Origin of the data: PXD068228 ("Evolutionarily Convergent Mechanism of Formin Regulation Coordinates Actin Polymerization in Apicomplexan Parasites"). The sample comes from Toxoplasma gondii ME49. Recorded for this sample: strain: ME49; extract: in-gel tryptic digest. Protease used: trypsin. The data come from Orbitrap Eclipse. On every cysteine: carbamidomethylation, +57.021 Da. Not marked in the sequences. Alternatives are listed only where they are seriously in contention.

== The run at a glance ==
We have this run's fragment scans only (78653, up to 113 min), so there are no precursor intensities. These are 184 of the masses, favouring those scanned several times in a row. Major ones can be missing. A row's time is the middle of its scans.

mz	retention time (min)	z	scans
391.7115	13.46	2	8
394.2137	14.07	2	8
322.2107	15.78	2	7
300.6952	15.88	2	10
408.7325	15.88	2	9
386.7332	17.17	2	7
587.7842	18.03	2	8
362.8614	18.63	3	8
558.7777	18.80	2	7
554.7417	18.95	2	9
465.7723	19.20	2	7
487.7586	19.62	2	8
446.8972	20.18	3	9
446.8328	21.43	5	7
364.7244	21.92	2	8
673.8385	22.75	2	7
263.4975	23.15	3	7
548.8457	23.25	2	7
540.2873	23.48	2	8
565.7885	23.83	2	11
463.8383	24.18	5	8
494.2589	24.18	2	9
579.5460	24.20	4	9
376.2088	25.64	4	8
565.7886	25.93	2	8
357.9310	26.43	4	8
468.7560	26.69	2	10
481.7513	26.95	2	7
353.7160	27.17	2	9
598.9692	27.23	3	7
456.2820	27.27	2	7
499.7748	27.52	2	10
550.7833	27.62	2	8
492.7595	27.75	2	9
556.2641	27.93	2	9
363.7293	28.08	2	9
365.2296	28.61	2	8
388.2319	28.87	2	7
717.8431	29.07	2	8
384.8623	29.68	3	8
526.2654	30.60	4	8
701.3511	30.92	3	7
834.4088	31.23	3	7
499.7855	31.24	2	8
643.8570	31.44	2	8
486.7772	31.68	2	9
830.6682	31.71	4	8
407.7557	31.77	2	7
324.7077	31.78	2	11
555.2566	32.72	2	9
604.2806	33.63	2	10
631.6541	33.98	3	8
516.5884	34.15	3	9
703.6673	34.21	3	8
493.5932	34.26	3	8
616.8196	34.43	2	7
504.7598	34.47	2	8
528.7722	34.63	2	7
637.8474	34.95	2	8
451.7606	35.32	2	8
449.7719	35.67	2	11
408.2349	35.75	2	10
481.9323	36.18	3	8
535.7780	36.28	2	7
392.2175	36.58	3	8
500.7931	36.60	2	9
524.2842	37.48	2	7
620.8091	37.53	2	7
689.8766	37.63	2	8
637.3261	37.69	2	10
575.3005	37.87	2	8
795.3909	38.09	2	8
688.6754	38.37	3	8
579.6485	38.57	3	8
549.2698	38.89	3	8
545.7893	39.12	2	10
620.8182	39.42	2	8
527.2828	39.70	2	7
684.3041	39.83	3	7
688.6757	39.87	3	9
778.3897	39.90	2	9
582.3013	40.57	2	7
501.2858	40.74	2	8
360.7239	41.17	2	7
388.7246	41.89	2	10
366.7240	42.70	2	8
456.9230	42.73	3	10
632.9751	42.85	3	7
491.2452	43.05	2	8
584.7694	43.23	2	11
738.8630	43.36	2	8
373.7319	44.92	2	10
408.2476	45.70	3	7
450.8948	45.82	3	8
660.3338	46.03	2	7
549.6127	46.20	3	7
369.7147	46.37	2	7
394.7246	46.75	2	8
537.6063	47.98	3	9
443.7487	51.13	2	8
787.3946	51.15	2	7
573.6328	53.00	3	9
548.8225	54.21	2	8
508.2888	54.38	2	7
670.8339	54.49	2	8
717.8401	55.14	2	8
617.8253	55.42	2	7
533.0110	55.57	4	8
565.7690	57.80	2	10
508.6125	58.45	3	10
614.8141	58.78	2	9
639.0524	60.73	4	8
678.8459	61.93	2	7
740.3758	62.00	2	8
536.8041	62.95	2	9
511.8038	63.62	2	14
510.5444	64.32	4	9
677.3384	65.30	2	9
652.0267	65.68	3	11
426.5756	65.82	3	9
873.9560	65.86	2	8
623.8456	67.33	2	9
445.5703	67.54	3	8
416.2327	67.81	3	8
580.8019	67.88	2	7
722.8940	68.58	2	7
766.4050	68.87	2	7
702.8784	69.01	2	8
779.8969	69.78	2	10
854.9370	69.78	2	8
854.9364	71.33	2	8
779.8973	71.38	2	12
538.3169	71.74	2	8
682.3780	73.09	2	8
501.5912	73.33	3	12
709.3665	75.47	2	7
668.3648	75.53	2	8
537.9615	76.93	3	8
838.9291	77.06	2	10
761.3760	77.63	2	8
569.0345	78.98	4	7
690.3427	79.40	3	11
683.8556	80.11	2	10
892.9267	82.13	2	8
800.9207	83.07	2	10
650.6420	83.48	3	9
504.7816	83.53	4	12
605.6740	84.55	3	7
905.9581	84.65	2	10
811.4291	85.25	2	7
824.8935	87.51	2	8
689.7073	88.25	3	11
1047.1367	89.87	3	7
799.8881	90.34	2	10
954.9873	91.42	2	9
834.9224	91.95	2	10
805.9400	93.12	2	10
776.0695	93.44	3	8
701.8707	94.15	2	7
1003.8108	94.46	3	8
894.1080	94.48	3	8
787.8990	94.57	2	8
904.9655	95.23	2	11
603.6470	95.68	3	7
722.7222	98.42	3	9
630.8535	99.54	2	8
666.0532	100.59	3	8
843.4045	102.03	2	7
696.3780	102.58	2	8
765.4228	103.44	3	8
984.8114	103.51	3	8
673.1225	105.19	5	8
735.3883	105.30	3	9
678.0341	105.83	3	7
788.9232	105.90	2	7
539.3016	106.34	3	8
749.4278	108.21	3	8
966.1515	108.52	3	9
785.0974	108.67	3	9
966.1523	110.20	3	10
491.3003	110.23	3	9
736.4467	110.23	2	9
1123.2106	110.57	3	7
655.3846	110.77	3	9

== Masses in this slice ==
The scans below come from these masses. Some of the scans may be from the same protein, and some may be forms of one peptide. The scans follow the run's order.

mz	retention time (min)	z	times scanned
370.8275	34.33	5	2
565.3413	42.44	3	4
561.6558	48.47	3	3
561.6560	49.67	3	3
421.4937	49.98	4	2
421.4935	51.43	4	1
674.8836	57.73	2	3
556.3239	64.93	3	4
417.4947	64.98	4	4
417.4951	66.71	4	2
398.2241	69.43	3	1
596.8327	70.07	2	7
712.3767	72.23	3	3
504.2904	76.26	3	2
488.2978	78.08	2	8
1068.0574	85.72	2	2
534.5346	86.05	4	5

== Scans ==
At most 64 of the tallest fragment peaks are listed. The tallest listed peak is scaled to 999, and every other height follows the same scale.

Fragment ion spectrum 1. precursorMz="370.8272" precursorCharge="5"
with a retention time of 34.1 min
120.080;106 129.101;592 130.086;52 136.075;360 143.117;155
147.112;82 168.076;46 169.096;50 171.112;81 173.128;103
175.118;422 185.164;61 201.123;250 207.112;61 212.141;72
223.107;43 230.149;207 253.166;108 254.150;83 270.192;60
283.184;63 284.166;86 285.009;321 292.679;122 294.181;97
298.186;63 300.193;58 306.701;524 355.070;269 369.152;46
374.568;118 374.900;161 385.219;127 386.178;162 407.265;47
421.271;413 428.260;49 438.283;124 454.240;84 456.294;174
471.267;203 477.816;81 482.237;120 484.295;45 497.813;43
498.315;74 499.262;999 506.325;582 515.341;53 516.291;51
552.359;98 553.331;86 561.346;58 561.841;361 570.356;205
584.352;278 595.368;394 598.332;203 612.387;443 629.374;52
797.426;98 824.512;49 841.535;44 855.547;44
Rank 1: VLRDNIQGITKPAIRR
Match probability: 99%
Interpreted peaks: int GI-CO 143.12; int PA 169.10; int GI 171.11; y_1 175.12; a_2 185.16; int TK-H2O 212.14; int TK 230.15; int LR 270.19; y_5-NH3²⁺ 298.19; y_5²⁺ 306.70; int LRD 385.22; int RDN 386.18; y_7²⁺ 421.27; int PAIR 438.28; y_8²⁺ 477.82; y_9-NH3²⁺ 497.81; y_4-NH3 498.32; int LRDN 499.26; y_9²⁺ 506.33; y_4 515.34; y_10-H2O²⁺ 561.35; y_10-NH3²⁺ 561.84; y_10²⁺ 570.36; y_15³⁺ 584.35; y_5-NH3 595.37; b_5 598.33; y_5 612.39; y_7-NH3 824.51; y_7 841.54

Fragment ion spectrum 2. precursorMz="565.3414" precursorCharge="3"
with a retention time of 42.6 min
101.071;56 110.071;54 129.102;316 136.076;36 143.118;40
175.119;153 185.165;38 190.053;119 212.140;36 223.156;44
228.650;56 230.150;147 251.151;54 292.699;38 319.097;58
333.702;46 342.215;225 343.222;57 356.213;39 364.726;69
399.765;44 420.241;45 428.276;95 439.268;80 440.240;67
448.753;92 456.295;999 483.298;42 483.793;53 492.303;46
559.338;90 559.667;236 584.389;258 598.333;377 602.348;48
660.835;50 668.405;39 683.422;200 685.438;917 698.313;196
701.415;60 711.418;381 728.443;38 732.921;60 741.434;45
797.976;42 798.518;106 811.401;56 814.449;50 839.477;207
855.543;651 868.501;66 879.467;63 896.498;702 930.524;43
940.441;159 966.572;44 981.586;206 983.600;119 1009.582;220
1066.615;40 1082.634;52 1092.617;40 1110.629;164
Relative to scan 1, this peptide measures about 156.10 Da lighter. The peaks in common include that scan's b_5 and y_1. Shifted by that mass, divided by the ion's charge: that scan's y_5 to 456.30 (y_4 here), y_5²⁺ to 228.65 (y_4²⁺ here), y_7 to 685.44 (y_6 here), y_7²⁺ to 343.22 (y_6²⁺ here), y_8²⁺ to 399.77 (y_7²⁺ here).
Rank 1: VLRDNIQGITKPAIR
Match probability: 99%
Interpreted peaks: Imm-Q 101.07; y_1 175.12; a_2 185.17; int TK-H2O 212.14; y_4²⁺ 228.65; int TK 230.15; y_5²⁺ 292.70; y_3-NH3 342.22; y_6²⁺ 343.22; b_6²⁺ 356.21; y_7²⁺ 399.77; b_7²⁺ 420.24; y_8²⁺ 428.28; y_4-NH3 439.27; b_8-NH3²⁺ 440.24; b_8²⁺ 448.75; y_4 456.30; y_9-H2O²⁺ 483.30; y_9-NH3²⁺ 483.79; y_9²⁺ 492.30; p-H2O³⁺ 559.34; p-NH3³⁺ 559.67; y_5 584.39; b_5 598.33; y_6-NH3 668.41; a_6 683.42; y_6 685.44; b_6 711.42; y_13-NH3²⁺ 732.92; y_13²⁺ 741.43; y_14²⁺ 797.98; y_7 798.52; b_7 839.48; y_8 855.54; a_8 868.50; b_8-NH3 879.47; b_8 896.50; y_9-NH3 966.57; a_9 981.59; y_9 983.60; b_9 1009.58; a_10 1082.63; b_10-H2O 1092.62; b_10 1110.63

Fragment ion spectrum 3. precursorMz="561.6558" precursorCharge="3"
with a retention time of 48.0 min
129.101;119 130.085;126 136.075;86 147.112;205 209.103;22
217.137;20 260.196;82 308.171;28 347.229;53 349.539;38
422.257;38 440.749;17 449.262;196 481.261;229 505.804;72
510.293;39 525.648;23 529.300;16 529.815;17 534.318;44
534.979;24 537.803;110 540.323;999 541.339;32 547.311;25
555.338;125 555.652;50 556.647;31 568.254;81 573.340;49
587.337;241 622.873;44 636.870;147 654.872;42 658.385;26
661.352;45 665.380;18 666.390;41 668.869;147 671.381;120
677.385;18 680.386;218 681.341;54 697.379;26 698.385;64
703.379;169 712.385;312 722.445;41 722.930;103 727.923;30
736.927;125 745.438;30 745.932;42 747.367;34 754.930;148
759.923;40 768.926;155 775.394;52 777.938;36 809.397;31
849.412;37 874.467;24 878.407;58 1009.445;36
Rank 1: RK[Trimethyl]TVTAM[Oxidation]DIVYSLK
Match probability: 35%
Interpreted peaks: y_1-H2O 129.10; y_1-NH3 130.09; Imm-Y 136.08; y_1 147.11; y_2 260.20; y_3 347.23; b_8²⁺ 481.26; y_4 510.29; b_9²⁺ 537.80; p-CH4SO³⁺ 540.32; p-H2O³⁺ 555.65; b_10²⁺ 587.34; b_11²⁺ 668.87; b_12-H2O²⁺ 703.38; b_12²⁺ 712.39; y_6 722.45; y_13-H2O²⁺ 754.93; b_13-H2O²⁺ 759.92; b_13²⁺ 768.93

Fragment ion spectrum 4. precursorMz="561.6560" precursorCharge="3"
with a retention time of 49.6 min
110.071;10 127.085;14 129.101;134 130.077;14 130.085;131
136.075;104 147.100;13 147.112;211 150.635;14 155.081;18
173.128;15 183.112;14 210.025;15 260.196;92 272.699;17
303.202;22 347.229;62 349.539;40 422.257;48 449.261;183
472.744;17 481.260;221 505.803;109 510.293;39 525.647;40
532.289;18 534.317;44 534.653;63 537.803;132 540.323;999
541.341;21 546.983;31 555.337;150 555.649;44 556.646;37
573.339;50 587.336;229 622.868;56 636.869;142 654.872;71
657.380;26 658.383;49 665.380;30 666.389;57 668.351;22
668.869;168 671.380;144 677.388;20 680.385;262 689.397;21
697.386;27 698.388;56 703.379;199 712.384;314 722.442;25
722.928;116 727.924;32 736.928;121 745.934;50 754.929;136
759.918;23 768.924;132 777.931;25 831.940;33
Rank 1: RK[Trimethyl]TVTAM[Oxidation]DIVYSLK
Match probability: 35%
Interpreted peaks: y_1-H2O 129.10; y_1-NH3 130.09; Imm-Y 136.08; y_1 147.11; y_2 260.20; y_3 347.23; b_8-NH3²⁺ 472.74; b_8²⁺ 481.26; y_4 510.29; b_9²⁺ 537.80; p-CH4SO³⁺ 540.32; p-H2O³⁺ 555.65; b_10²⁺ 587.34; b_11²⁺ 668.87; b_12-H2O²⁺ 703.38; b_12²⁺ 712.38; y_6 722.44; y_13-H2O²⁺ 754.93; b_13-H2O²⁺ 759.92; b_13²⁺ 768.92

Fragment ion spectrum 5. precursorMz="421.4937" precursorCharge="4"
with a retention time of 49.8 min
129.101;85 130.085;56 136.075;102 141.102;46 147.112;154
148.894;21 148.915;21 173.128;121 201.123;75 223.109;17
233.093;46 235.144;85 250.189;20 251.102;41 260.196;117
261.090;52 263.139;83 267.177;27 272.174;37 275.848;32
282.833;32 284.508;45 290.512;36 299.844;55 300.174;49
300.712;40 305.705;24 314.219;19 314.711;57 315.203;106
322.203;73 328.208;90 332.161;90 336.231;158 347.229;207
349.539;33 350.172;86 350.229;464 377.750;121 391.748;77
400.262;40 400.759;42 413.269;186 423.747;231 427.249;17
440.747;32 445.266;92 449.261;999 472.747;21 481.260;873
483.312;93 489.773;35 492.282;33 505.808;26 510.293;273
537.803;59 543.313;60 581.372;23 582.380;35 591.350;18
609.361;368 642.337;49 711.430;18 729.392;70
Rank 1: RK[Trimethyl]TVTAM[Oxidation]DIVYSLK
Match probability: 85%
Interpreted peaks: y_1-H2O 129.10; y_1-NH3 130.09; Imm-Y 136.08; y_1 147.11; int TV-CO 173.13; int TV 201.12; int YS-CO 223.11; int YS-H2O 233.09; int VY-CO 235.14; int YS 251.10; y_2 260.20; int VY 263.14; b_7³⁺ 282.83; b_5-H2O²⁺ 305.71; b_5²⁺ 314.71; int VYS-H2O 332.16; y_3 347.23; int VYS 350.17; b_6²⁺ 350.23; b_7²⁺ 423.75; b_8-NH3²⁺ 472.75; b_8²⁺ 481.26; y_4-H2O 492.28; y_4 510.29; b_9²⁺ 537.80; y_5-H2O 591.35; y_5 609.36

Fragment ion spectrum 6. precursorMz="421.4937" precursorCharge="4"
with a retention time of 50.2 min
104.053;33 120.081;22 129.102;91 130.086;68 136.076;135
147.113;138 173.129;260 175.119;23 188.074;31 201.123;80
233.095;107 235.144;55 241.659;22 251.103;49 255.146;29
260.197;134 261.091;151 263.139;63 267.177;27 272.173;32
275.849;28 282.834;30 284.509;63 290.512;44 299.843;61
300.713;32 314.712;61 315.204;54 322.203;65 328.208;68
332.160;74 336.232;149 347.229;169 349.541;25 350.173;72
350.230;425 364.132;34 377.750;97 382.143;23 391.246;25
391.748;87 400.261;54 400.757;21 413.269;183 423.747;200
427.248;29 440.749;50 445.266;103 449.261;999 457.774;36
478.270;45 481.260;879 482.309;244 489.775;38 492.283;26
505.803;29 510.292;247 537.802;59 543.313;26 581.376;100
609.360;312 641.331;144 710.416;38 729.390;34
The same precursor as scan 5 and at about the same time. The peaks in common include that scan's b_7³⁺, b_8²⁺, b_9²⁺, y_1, y_2, y_3, y_4 and y_5.
Rank 1: RK[Trimethyl]TVTAM[Oxidation]DIVYSLK
Match probability: 85%
Interpreted peaks: Imm-M 104.05; y_1-H2O 129.10; y_1-NH3 130.09; Imm-Y 136.08; y_1 147.11; int TV-CO 173.13; int TV 201.12; int VY-CO 235.14; int YS 251.10; y_2 260.20; int VY 263.14; b_7³⁺ 282.83; b_5²⁺ 314.71; int VYS-H2O 332.16; y_3 347.23; int VYS 350.17; b_6²⁺ 350.23; b_7²⁺ 423.75; b_8²⁺ 481.26; y_4-H2O 492.28; y_4 510.29; b_9²⁺ 537.80; y_5 609.36

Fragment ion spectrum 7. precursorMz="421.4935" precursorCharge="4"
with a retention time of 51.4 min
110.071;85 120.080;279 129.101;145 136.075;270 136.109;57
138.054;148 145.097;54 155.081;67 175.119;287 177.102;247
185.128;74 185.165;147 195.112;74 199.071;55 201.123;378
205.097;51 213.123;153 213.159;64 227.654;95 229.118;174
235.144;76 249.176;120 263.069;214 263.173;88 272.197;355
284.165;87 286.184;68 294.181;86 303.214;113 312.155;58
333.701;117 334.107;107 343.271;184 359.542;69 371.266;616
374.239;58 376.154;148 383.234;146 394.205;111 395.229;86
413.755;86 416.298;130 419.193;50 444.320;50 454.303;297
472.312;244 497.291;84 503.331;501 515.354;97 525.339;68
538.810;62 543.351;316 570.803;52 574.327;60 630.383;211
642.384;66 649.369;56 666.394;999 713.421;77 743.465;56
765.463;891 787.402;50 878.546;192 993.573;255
Rank 1: K[Trimethyl]TVTAM[Oxidation]DIVYSLKR
Match probability: 70%
Interpreted peaks: Imm-Y 136.08; y_1 175.12; int IV-CO 185.17; int TV 201.12; int IV 213.16; b_4-H2O²⁺ 227.65; int DI 229.12; int M[Oxidation]D 263.07; b_5-H2O²⁺ 263.17; b_2 272.20; y_2-NH3 286.18; y_2 303.21; y_5²⁺ 333.70; int AM[Oxidation]D 334.11; a_3 343.27; b_3 371.27; int M[Oxidation]DI 376.15; y_6²⁺ 383.23; b_7-H2O²⁺ 394.21; y_3 416.30; int VTAM[Oxidation] 419.19; a_4 444.32; b_4-H2O 454.30; b_4 472.31; y_8²⁺ 497.29; y_4 503.33; a_5 515.35; b_5-H2O 525.34; y_9-CH4SO²⁺ 538.81; b_5 543.35; y_9²⁺ 570.80; y_5-NH3 649.37; y_5 666.39; y_6 765.46; b_7-H2O 787.40; y_7 878.55; y_8 993.57

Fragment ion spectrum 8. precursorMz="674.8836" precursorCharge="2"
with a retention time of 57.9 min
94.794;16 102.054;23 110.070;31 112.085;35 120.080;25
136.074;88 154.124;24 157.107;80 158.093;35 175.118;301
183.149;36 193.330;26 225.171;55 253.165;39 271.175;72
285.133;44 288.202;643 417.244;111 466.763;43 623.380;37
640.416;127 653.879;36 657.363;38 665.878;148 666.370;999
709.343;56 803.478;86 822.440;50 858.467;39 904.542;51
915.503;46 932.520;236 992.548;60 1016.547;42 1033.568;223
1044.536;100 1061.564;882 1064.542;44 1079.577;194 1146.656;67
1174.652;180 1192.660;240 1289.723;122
Rank 1: RISGLIYEEIR
Match probability: 99%
Interpreted peaks: Imm-E 102.05; Imm-Y 136.07; y_1-H2O 157.11; y_1-NH3 158.09; y_1 175.12; b_2-NH3 253.17; y_2-NH3 271.18; y_2 288.20; y_3 417.24; b_8²⁺ 466.76; b_6-NH3 623.38; b_6 640.42; p-H2O²⁺ 665.88; p-NH3²⁺ 666.37; y_5 709.34; b_7 803.48; y_6 822.44; b_8-NH3 915.50; b_8 932.52; y_8 992.55; a_9 1033.57; b_9-NH3 1044.54; b_9 1061.56; y_9 1079.58; a_10 1146.66; b_10 1174.65; y_10 1192.66

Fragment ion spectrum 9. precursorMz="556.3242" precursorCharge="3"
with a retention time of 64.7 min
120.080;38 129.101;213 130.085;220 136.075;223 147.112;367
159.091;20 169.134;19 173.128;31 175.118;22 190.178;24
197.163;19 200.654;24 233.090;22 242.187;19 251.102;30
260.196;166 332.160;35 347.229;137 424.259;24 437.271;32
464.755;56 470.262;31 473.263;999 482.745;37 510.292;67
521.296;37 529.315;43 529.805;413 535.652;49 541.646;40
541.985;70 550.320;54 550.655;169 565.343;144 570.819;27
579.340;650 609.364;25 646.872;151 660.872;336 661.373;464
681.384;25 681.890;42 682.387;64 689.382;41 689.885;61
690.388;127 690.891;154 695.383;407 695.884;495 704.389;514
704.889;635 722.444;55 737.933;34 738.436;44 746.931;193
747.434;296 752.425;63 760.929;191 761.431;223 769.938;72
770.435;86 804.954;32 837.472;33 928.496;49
Relative to scan 5, the neutral mass is about 15.99 Da lighter. Recurring here: that scan's y_1, y_2, y_3, y_4 and y_5. Moved by the same mass, divided by the ion's charge: that scan's b_8²⁺ to 473.26, b_9²⁺ to 529.81.
Rank 1: RK[Trimethyl]TVTAMDIVYSLK
Match probability: 75%
Interpreted peaks: y_1-H2O 129.10; y_1-NH3 130.09; Imm-Y 136.08; y_1 147.11; y_2-H2O 242.19; int YS 251.10; y_2 260.20; y_3 347.23; b_8-NH3²⁺ 464.76; b_8²⁺ 473.26; y_4 510.29; b_9-NH3²⁺ 521.30; b_9²⁺ 529.81; p-H2O³⁺ 550.32; b_10²⁺ 579.34; y_5 609.36; b_11²⁺ 660.87; b_11²⁺ iso1 661.37; b_12-H2O²⁺ 695.38; b_12-H2O²⁺ iso1 695.88; b_12²⁺ 704.39; b_12²⁺ iso1 704.89; y_6 722.44; y_13-H2O²⁺ 746.93; y_13-H2O²⁺ iso1 747.43; b_13²⁺ 760.93; b_13²⁺ iso1 761.43; y_7 837.47; b_8-NH3 928.50

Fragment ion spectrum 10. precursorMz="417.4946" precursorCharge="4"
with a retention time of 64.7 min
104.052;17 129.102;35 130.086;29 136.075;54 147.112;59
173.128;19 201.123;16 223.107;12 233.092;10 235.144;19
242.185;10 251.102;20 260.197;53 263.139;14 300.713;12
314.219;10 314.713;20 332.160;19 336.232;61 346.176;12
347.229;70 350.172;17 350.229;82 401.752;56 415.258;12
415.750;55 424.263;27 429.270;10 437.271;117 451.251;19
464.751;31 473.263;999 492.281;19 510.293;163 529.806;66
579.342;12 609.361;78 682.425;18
Relative to scan 5, this peptide measures about 16.00 Da lighter. The peaks in common include that scan's b_5²⁺, b_6²⁺, y_1, y_2, y_3, y_4 and y_5. Moved by the same mass, divided by the ion's charge: that scan's b_7²⁺ to 415.75, b_8²⁺ to 473.26, b_9²⁺ to 529.81.
Rank 1: RK[Trimethyl]TVTAMDIVYSLK
Match probability: 80%
Interpreted peaks: Imm-M 104.05; y_1-H2O 129.10; y_1-NH3 130.09; Imm-Y 136.08; y_1 147.11; int TV-CO 173.13; int TV 201.12; int YS-CO 223.11; int YS-H2O 233.09; int VY-CO 235.14; y_2-H2O 242.19; int YS 251.10; y_2 260.20; int VY 263.14; b_5²⁺ 314.71; int VYS-H2O 332.16; y_3 347.23; int VYS 350.17; b_6²⁺ 350.23; b_7²⁺ 415.75; b_8-NH3²⁺ 464.75; b_8²⁺ 473.26; y_4-H2O 492.28; y_4 510.29; b_9²⁺ 529.81; b_10²⁺ 579.34; y_5 609.36; b_6-NH3 682.43

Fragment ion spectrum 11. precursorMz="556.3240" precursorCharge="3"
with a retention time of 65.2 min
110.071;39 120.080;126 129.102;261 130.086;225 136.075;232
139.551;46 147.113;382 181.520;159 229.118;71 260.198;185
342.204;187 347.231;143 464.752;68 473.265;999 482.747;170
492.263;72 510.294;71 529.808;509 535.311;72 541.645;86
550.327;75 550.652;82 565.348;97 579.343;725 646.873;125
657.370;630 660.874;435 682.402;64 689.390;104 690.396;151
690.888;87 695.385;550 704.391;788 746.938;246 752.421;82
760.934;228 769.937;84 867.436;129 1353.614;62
Rank 1: RK[Trimethyl]TVTAMDIVYSLK
Match probability: 35%
Interpreted peaks: y_1-H2O 129.10; y_1-NH3 130.09; Imm-Y 136.08; y_1 147.11; int DI 229.12; y_2 260.20; y_3 347.23; b_8-NH3²⁺ 464.75; b_8²⁺ 473.27; y_4 510.29; b_9²⁺ 529.81; p-H2O³⁺ 550.33; p-NH3³⁺ 550.65; b_10²⁺ 579.34; b_11²⁺ 660.87; b_12-H2O²⁺ 695.39; b_12²⁺ 704.39; b_13-NH3²⁺ 752.42; b_13²⁺ 760.93

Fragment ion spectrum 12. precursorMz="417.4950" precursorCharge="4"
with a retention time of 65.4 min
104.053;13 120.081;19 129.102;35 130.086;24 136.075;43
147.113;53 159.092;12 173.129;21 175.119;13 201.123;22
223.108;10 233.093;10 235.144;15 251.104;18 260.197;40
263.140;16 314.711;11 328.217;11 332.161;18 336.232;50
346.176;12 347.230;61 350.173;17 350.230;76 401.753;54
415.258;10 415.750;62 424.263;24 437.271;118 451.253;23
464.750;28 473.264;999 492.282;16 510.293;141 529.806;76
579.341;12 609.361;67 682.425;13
Relative to scan 5, the neutral mass is about 15.99 Da lighter. The peaks in common include that scan's b_5²⁺, b_6²⁺, y_1, y_2, y_3, y_4 and y_5. Moved by the same mass, divided by the ion's charge: that scan's b_7²⁺ to 415.75, b_8²⁺ to 473.26, b_9²⁺ to 529.81.
Rank 1: RK[Trimethyl]TVTAMDIVYSLK
Match probability: 85%
Interpreted peaks: Imm-M 104.05; y_1-H2O 129.10; y_1-NH3 130.09; Imm-Y 136.08; y_1 147.11; int TV-CO 173.13; int TV 201.12; int YS-CO 223.11; int YS-H2O 233.09; int VY-CO 235.14; int YS 251.10; y_2 260.20; int VY 263.14; b_5²⁺ 314.71; int VYS-H2O 332.16; y_3 347.23; int VYS 350.17; b_6²⁺ 350.23; b_7²⁺ 415.75; b_8-NH3²⁺ 464.75; b_8²⁺ 473.26; y_4-H2O 492.28; y_4 510.29; b_9²⁺ 529.81; b_10²⁺ 579.34; y_5 609.36; b_6-NH3 682.43

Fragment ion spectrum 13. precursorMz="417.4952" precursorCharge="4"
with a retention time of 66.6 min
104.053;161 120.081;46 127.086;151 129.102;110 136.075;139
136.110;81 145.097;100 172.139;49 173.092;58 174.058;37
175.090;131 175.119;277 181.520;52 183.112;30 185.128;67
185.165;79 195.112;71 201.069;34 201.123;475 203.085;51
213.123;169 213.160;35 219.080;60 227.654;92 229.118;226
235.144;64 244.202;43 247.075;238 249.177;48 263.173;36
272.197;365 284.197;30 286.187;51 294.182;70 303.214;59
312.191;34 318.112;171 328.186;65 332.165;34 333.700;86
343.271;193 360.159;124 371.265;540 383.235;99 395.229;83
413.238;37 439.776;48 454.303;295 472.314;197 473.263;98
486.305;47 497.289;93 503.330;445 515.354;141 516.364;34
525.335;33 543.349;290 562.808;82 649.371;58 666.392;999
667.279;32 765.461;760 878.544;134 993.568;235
Rank 1: K[Trimethyl]TVTAMDIVYSLKR
Match probability: 70%
Interpreted peaks: Imm-M 104.05; Imm-Y 136.08; int TA-CO 145.10; int TA 173.09; int AM-CO 175.09; y_1 175.12; int TV-H2O 183.11; int IV-CO 185.17; int TV 201.12; int AM 203.09; int IV 213.16; int MD-CO 219.08; b_4-H2O²⁺ 227.65; int DI 229.12; a_2 244.20; int MD 247.08; b_5-H2O²⁺ 263.17; b_2 272.20; y_2-NH3 286.19; y_2 303.21; int AMD 318.11; int DIV 328.19; y_5²⁺ 333.70; a_3 343.27; int MDI 360.16; b_3 371.27; y_6²⁺ 383.24; p-NH3⁴⁺ 413.24; y_7²⁺ 439.78; b_4-H2O 454.30; b_4 472.31; y_4-NH3 486.31; y_8²⁺ 497.29; y_4 503.33; a_5 515.35; b_5-H2O 525.34; b_5 543.35; y_9²⁺ 562.81; y_5-NH3 649.37; y_5 666.39; y_6 765.46; y_7 878.54; y_8 993.57

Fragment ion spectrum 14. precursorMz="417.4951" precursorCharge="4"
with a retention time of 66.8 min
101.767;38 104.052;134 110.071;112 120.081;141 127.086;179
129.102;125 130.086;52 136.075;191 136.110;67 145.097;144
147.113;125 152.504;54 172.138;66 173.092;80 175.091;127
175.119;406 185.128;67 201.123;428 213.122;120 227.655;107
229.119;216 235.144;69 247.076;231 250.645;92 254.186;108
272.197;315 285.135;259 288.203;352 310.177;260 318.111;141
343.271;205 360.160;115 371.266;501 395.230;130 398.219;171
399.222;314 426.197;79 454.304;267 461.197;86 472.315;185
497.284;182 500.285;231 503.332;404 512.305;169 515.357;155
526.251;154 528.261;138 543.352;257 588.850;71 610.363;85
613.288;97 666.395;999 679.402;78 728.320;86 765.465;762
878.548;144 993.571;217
Rank 1: K[Trimethyl]TVTAMDIVYSLKR
Match probability: 75%
Interpreted peaks: Imm-M 104.05; Imm-Y 136.08; int TA-CO 145.10; int TA 173.09; y_1 175.12; int TV 201.12; b_4-H2O²⁺ 227.66; int DI 229.12; int MD 247.08; b_2-H2O 254.19; b_2 272.20; int AMD 318.11; a_3 343.27; int MDI 360.16; b_3 371.27; y_10³⁺ 399.22; b_4-H2O 454.30; b_4 472.32; y_4 503.33; a_5 515.36; b_5 543.35; y_5 666.40; y_6 765.47; y_7 878.55; y_8 993.57

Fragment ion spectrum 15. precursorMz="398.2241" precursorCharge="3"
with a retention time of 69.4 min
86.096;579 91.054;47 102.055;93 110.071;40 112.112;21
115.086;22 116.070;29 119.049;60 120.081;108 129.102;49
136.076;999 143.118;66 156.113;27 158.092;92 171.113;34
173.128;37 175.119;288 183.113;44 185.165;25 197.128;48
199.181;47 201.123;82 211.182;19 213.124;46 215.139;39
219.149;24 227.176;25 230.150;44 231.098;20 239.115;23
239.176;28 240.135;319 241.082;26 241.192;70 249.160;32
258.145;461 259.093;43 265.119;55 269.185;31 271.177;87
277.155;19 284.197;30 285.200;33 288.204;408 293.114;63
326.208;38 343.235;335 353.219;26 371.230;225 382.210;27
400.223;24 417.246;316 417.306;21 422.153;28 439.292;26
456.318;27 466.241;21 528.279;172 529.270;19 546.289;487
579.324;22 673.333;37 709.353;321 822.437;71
Relative to scan 8, this peptide measures about 156.10 Da lighter. Recurring here: scan 8's y_1, y_2, y_3, y_5 and y_6.
Rank 1: ISGLIYEEIR
Match probability: 99%
Interpreted peaks: Imm-L/I 86.10; Imm-E 102.06; Imm-Y 136.08; int GL-CO 143.12; y_1-NH3 158.09; int GL 171.11; a_2 173.13; y_1 175.12; b_2-H2O 183.11; int LI-CO 199.18; b_2 201.12; int LI 227.18; a_3 230.15; int EE-CO 231.10; b_3-H2O 240.14; int EE-H2O 241.08; int IY-CO 249.16; b_3 258.15; int EE 259.09; int YE-CO 265.12; y_2-NH3 271.18; int IY 277.16; int GLI 284.20; y_2 288.20; int YE 293.11; a_4 343.24; b_4-H2O 353.22; b_4 371.23; y_3-NH3 400.22; y_3 417.25; int YEE 422.15; y_4-H2O 528.28; y_4 546.29; y_5 709.35; y_6 822.44

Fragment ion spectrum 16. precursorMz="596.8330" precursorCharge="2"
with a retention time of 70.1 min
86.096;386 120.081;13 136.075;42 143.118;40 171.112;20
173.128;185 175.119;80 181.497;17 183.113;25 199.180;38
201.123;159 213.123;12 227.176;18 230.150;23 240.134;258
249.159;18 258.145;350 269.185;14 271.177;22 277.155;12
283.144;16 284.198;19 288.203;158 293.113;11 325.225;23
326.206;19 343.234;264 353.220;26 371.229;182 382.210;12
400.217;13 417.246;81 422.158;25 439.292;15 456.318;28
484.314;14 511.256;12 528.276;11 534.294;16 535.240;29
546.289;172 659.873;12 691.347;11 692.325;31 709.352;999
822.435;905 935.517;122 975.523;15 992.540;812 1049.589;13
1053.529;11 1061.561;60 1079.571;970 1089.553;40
The same neutral mass as scan 15, at another charge. Recurring here: that scan's b_3, b_4, y_1, y_2, y_3, y_4, y_5 and y_6.
Rank 1: ISGLIYEEIR
Match probability: 99%
Interpreted peaks: Imm-L/I 86.10; Imm-Y 136.08; int GL-CO 143.12; int GL 171.11; a_2 173.13; y_1 175.12; b_2-H2O 183.11; int LI-CO 199.18; b_2 201.12; int LI 227.18; a_3 230.15; b_3-H2O 240.13; int IY-CO 249.16; b_3 258.15; y_2-NH3 271.18; int IY 277.16; int GLI 284.20; y_2 288.20; int YE 293.11; a_4 343.23; b_4-H2O 353.22; b_4 371.23; y_3-NH3 400.22; y_3 417.25; int YEE 422.16; a_5 456.32; b_5 484.31; y_4-H2O 528.28; int IYEE 535.24; y_4 546.29; y_5-H2O 691.35; y_5-NH3 692.33; y_5 709.35; y_6 822.44; y_7 935.52; y_8-NH3 975.52; y_8 992.54; y_9-H2O 1061.56; y_9 1079.57

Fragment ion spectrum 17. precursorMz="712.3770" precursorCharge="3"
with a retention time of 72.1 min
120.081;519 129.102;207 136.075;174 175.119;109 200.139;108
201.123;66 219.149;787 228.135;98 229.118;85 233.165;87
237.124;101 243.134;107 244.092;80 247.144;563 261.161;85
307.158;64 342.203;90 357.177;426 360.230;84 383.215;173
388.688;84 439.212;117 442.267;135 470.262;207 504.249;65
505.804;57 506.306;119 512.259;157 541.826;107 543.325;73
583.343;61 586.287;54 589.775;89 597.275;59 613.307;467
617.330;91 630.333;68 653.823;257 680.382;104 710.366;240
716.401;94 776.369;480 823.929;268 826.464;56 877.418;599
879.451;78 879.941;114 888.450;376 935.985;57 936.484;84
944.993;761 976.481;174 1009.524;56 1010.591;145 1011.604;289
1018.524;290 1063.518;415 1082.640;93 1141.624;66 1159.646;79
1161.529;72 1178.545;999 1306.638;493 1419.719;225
Rank 1: VFLENIIKDSVTYTEHAR
Match probability: 99%
Interpreted peaks: Imm-F 120.08; Imm-Y 136.08; y_1 175.12; int NI-CO 200.14; int VT 201.12; a_2 219.15; int NI 228.14; int FL-CO 233.17; int LE 243.13; int EN 244.09; b_2 247.14; int FL 261.16; y_5²⁺ 307.16; int LEN 357.18; b_3 360.23; y_3 383.22; y_6²⁺ 388.69; y_7²⁺ 439.21; int LENI 470.26; int FLEN 504.25; y_4 512.26; b_5-NH3 586.29; y_10²⁺ 589.78; y_5 613.31; y_16³⁺ 630.33; y_11²⁺ 653.82; b_12²⁺ 680.38; y_12²⁺ 710.37; b_6 716.40; y_6 776.37; y_14²⁺ 823.93; y_7 877.42; y_15-H2O²⁺ 879.45; y_15-NH3²⁺ 879.94; y_15²⁺ 888.45; y_16-H2O²⁺ 935.99; b_16-H2O²⁺ 936.48; y_16²⁺ 944.99; y_8 976.48; y_17-H2O²⁺ 1009.52; y_17²⁺ 1018.52; y_9 1063.52; b_10-H2O 1141.62; b_10 1159.65; y_10-NH3 1161.53; y_10 1178.55; y_11 1306.64; y_12 1419.72

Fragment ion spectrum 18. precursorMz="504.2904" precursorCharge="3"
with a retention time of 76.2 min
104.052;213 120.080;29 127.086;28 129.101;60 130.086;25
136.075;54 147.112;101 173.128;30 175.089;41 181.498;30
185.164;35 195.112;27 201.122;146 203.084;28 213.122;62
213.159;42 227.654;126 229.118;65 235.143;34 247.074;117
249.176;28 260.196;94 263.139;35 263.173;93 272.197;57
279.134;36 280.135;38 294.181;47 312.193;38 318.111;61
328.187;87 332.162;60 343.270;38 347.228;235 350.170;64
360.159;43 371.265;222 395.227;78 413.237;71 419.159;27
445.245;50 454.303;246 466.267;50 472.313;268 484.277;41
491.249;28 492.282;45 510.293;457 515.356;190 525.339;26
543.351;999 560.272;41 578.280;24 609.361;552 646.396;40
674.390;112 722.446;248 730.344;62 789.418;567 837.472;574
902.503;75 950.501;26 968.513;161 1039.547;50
Compared with scan 12, the neutral mass is about 156.10 Da lighter. The peaks in common include that scan's y_1, y_2, y_3, y_4 and y_5.
Rank 1: K[Trimethyl]TVTAMDIVYSLK
Match probability: 85%
Interpreted peaks: Imm-M 104.05; y_1-H2O 129.10; y_1-NH3 130.09; Imm-Y 136.08; y_1 147.11; int TV-CO 173.13; int AM-CO 175.09; int IV-CO 185.16; int TV 201.12; int AM 203.08; int IV 213.16; b_4-H2O²⁺ 227.65; int DI 229.12; int VY-CO 235.14; int MD 247.07; y_2 260.20; int VY 263.14; b_5-H2O²⁺ 263.17; b_2 272.20; int AMD 318.11; int DIV 328.19; int VYS-H2O 332.16; a_3 343.27; y_3 347.23; int VYS 350.17; int MDI 360.16; b_3 371.27; int TAMD 419.16; b_4-H2O 454.30; b_4 472.31; int DIVY 491.25; y_4-H2O 492.28; y_4 510.29; a_5 515.36; b_5-H2O 525.34; b_5 543.35; y_5 609.36; a_6 646.40; b_6 674.39; y_6 722.45; b_7 789.42; y_7 837.47; b_8 902.50; y_8-H2O 950.50; y_8 968.51; y_9 1039.55

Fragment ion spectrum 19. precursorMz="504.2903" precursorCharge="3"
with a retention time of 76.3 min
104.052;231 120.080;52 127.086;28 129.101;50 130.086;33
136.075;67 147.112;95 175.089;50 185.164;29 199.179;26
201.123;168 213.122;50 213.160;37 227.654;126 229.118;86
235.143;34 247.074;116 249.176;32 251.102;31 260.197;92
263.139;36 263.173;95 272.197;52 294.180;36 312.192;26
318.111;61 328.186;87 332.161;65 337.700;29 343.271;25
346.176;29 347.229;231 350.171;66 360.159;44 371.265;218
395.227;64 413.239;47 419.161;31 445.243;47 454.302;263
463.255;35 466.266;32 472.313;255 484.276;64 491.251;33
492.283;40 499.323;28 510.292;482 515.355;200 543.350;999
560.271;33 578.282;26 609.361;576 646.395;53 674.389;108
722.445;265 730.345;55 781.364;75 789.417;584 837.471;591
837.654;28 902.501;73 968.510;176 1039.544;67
Same precursor as scan 18 and at about the same time. The peaks in common include scan 18's y_2, y_3, y_4, y_5, y_6, y_7, y_8 and y_9.
Rank 1: K[Trimethyl]TVTAMDIVYSLK
Match probability: 85%
Interpreted peaks: Imm-M 104.05; y_1-H2O 129.10; y_1-NH3 130.09; Imm-Y 136.08; y_1 147.11; int IV-CO 185.16; int TV 201.12; int IV 213.16; b_4-H2O²⁺ 227.65; int DI 229.12; int VY-CO 235.14; int MD 247.07; int YS 251.10; y_2 260.20; int VY 263.14; b_5-H2O²⁺ 263.17; b_2 272.20; int AMD 318.11; int DIV 328.19; int VYS-H2O 332.16; b_6²⁺ 337.70; a_3 343.27; y_3 347.23; int VYS 350.17; int MDI 360.16; b_3 371.27; int TAMD 419.16; b_4-H2O 454.30; int IVYS 463.26; b_4 472.31; int DIVY 491.25; y_4-H2O 492.28; y_4 510.29; a_5 515.36; b_5 543.35; y_5 609.36; a_6 646.40; b_6 674.39; y_6 722.45; b_7 789.42; y_7 837.47; b_8 902.50; y_8 968.51; y_9 1039.54

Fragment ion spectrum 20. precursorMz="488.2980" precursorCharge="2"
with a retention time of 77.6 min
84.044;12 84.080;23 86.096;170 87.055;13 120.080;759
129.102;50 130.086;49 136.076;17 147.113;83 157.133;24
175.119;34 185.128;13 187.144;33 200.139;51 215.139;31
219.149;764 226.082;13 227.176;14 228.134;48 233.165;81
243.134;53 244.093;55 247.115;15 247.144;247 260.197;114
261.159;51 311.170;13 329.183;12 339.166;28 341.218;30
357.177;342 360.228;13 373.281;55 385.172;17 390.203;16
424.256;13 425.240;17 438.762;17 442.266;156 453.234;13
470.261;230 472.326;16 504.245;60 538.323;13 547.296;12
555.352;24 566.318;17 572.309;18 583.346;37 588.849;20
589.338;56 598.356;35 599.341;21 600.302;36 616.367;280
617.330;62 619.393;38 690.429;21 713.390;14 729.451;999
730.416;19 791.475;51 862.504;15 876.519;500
Compared with scan 17, this peptide measures about 1159.53 Da lighter. Shared peaks include scan 17's b_2 and b_3. Shifted by that mass, divided by the ion's charge: scan 17's y_11 to 147.11 (y_1 here), y_12 to 260.20 (y_2 here), y_17²⁺ to 438.76 (y_7²⁺ here).
Rank 1: VFLENIIK
Match probability: 99%
Interpreted peaks: Imm-E-H2O 84.04; Imm-K-NH3 84.08; Imm-L/I 86.10; Imm-N 87.06; Imm-F 120.08; y_1-H2O 129.10; y_1-NH3 130.09; y_1 147.11; int NI-CO 200.14; int LE-CO 215.14; a_2 219.15; int EN-H2O 226.08; int II 227.18; int NI 228.13; int FL-CO 233.17; int LE 243.13; int EN 244.09; b_2 247.14; y_2 260.20; int FL 261.16; int LEN-H2O 339.17; int NII 341.22; int LEN 357.18; b_3 360.23; y_3 373.28; int FLE 390.20; y_7²⁺ 438.76; int LENI 470.26; int FLEN 504.25; y_5-H2O 598.36; y_5-NH3 599.34; y_5 616.37; y_6 729.45; y_7 876.52

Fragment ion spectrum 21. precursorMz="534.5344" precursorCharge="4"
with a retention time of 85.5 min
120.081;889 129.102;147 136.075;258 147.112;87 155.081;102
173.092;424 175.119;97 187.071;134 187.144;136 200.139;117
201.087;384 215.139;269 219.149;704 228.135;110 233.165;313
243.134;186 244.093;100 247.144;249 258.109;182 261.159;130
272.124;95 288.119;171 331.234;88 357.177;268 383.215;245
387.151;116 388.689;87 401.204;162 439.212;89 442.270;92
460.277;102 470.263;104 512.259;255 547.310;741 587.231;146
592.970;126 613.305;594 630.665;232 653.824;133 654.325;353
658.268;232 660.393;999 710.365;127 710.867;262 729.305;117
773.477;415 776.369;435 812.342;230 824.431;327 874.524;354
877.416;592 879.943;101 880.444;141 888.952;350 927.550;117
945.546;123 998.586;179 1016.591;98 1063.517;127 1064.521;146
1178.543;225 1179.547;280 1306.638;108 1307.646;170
Same neutral mass as scan 17, in a different charge state, but 13 min later. Shared peaks include scan 17's y_6²⁺, y_7, y_7²⁺, y_9, y_10, y_11, y_11²⁺ and y_12²⁺.
Rank 1: VFLENIIKDSVTYTEHAR
Match probability: 99%
Interpreted peaks: Imm-F 120.08; Imm-Y 136.08; y_1 175.12; a_2 219.15; b_2 247.14; int LEN 357.18; y_3 383.22; y_6²⁺ 388.69; y_7²⁺ 439.21; int LENI 470.26; y_4 512.26; y_5 613.31; b_16³⁺ 630.67; y_11²⁺ 653.82; y_12²⁺ 710.37; y_6 776.37; y_7 877.42; y_15-NH3²⁺ 879.94; y_15-NH3²⁺ iso1 880.44; y_9 1063.52; y_9 iso1 1064.52; y_10 1178.54; y_10 iso1 1179.55; y_11 1306.64; y_11 iso1 1307.65
Apparently also in the isolation window: AEGEAEAATLISEAIK, charge 3, m/z 534.95; its peaks: y_1 147.11; b_2 201.09; b_3 258.11; y_3 331.23; b_4 387.15; y_4 460.28; y_5 547.31; b_6 587.23; b_7 658.27; y_6 660.39; b_8 729.31; y_7 773.48; y_8 874.52

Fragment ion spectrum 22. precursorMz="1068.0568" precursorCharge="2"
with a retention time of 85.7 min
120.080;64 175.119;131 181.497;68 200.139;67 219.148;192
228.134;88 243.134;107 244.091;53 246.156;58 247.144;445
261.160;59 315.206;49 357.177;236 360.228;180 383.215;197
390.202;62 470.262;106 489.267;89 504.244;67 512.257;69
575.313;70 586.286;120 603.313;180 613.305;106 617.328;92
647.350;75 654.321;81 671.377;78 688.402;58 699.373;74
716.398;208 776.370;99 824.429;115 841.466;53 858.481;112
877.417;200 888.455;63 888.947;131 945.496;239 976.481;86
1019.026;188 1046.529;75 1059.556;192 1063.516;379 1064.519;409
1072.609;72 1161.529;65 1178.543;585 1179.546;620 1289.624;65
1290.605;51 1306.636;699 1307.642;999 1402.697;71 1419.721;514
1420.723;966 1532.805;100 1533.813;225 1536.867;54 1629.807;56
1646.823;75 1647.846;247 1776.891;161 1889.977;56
The same neutral mass as scan 21, in a different charge state and at about the same time. The peaks in common include scan 21's y_3, y_4, y_5, y_6, y_7, y_9, y_10 and y_11.
Rank 1: VFLENIIKDSVTYTEHAR
Match probability: 99%
Interpreted peaks: Imm-F 120.08; y_1 175.12; int NI-CO 200.14; a_2 219.15; int NI 228.13; int LE 243.13; int EN 244.09; y_2 246.16; b_2 247.14; int FL 261.16; int LEN 357.18; b_3 360.23; y_3 383.22; int FLE 390.20; int LENI 470.26; b_4 489.27; int FLEN 504.24; y_4 512.26; b_5-NH3 586.29; b_5 603.31; y_5 613.31; b_12-H2O²⁺ 671.38; a_6 688.40; b_6-NH3 699.37; b_6 716.40; y_6 776.37; y_7 877.42; y_15²⁺ 888.46; y_8 976.48; y_9 1063.52; y_9 iso1 1064.52; b_9 1072.61; y_10 1178.54; y_10 iso1 1179.55; y_11 1306.64; y_11 iso1 1307.64; y_12-NH3 1402.70; y_12 1419.72; y_13 1532.81; y_14-NH3 1629.81; b_16 1889.98

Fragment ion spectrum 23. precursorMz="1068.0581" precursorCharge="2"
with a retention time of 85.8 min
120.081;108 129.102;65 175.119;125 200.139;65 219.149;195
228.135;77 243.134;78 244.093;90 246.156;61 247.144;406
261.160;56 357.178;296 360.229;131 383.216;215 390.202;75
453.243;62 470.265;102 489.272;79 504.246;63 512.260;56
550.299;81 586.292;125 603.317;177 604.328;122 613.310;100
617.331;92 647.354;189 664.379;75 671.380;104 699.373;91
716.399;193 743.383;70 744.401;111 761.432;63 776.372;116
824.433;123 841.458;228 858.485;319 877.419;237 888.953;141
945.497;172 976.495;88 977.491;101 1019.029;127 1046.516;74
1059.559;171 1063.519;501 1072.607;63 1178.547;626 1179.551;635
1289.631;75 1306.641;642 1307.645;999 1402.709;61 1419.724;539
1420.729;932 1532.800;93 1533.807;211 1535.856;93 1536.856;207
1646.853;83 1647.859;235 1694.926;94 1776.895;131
The same precursor as scan 22 and at about the same time. Shared peaks include scan 22's y_6, y_7, y_8, y_9, y_10, y_11, y_12 and y_13.
Rank 1: VFLENIIKDSVTYTEHAR
Match probability: 99%
Interpreted peaks: Imm-F 120.08; y_1 175.12; int NI-CO 200.14; a_2 219.15; int NI 228.14; int LE 243.13; int EN 244.09; y_2 246.16; b_2 247.14; int FL 261.16; int LEN 357.18; b_3 360.23; y_3 383.22; int FLE 390.20; int LENI 470.27; b_4 489.27; int FLEN 504.25; y_4 512.26; b_5-NH3 586.29; b_5 603.32; y_5 613.31; b_12-H2O²⁺ 671.38; b_6-NH3 699.37; b_6 716.40; y_6 776.37; y_7 877.42; y_8 976.50; y_8 iso1 977.49; p-NH3²⁺ 1059.56; y_9 1063.52; b_9 1072.61; y_10 1178.55; y_10 iso1 1179.55; y_11 1306.64; y_11 iso1 1307.65; y_12-NH3 1402.71; y_12 1419.72; y_12 iso1 1420.73; y_13 1532.80; y_14 1646.85

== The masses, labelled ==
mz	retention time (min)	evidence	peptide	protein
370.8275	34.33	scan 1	VLRDNIQGITKPAIRR	Histone H4 (A0A125YHU4)
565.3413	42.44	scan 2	VLRDNIQGITKPAIR	Histone H4 (A0A125YHU4)
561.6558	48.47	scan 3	RK[Trimethyl]TVTAM[Oxidation]DIVYSLK (only a guess)	Histone H4 (A0A125YHU4), if the peptide is right
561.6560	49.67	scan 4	RK[Trimethyl]TVTAM[Oxidation]DIVYSLK (only a guess)	Histone H4 (A0A125YHU4), if the peptide is right
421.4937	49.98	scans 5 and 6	RK[Trimethyl]TVTAM[Oxidation]DIVYSLK	Histone H4 (A0A125YHU4)
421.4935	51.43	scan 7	K[Trimethyl]TVTAM[Oxidation]DIVYSLKR (uncertain)	Histone H4 (A0A125YHU4), if the peptide is right
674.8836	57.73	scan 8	RISGLIYEEIR	Histone H4 (A0A125YHU4)
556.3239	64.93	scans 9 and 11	RK[Trimethyl]TVTAMDIVYSLK (uncertain)	Histone H4 (A0A125YHU4), if the peptide is right
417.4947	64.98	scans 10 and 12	RK[Trimethyl]TVTAMDIVYSLK	Histone H4 (A0A125YHU4)
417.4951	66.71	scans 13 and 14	K[Trimethyl]TVTAMDIVYSLKR (uncertain)	Histone H4 (A0A125YHU4), if the peptide is right
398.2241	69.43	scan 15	ISGLIYEEIR	Histone H4 (A0A125YHU4)
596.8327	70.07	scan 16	ISGLIYEEIR	Histone H4 (A0A125YHU4)
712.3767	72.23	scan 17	VFLENIIKDSVTYTEHAR	Histone H4 (A0A125YHU4)
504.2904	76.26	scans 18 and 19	K[Trimethyl]TVTAMDIVYSLK	Histone H4 (A0A125YHU4)
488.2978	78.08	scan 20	VFLENIIK	Histone H4 (A0A125YHU4)
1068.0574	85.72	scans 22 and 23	VFLENIIKDSVTYTEHAR	Histone H4 (A0A125YHU4)
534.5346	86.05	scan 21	VFLENIIKDSVTYTEHAR	Histone H4 (A0A125YHU4)

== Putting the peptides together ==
- Scans 1, 2, 5, 6, 8, 12, 15, 16, 17, 18, 19, 20, 21, 22 and 23: 8 peptides of Histone H4 (TGME49_239260, A0A125YHU4). These scans cover residues 22-37, 46-56 and 61-92 of its 103 residues. Scans 3, 4, 7, 9, 10, 11, 13 and 14 may belong here too.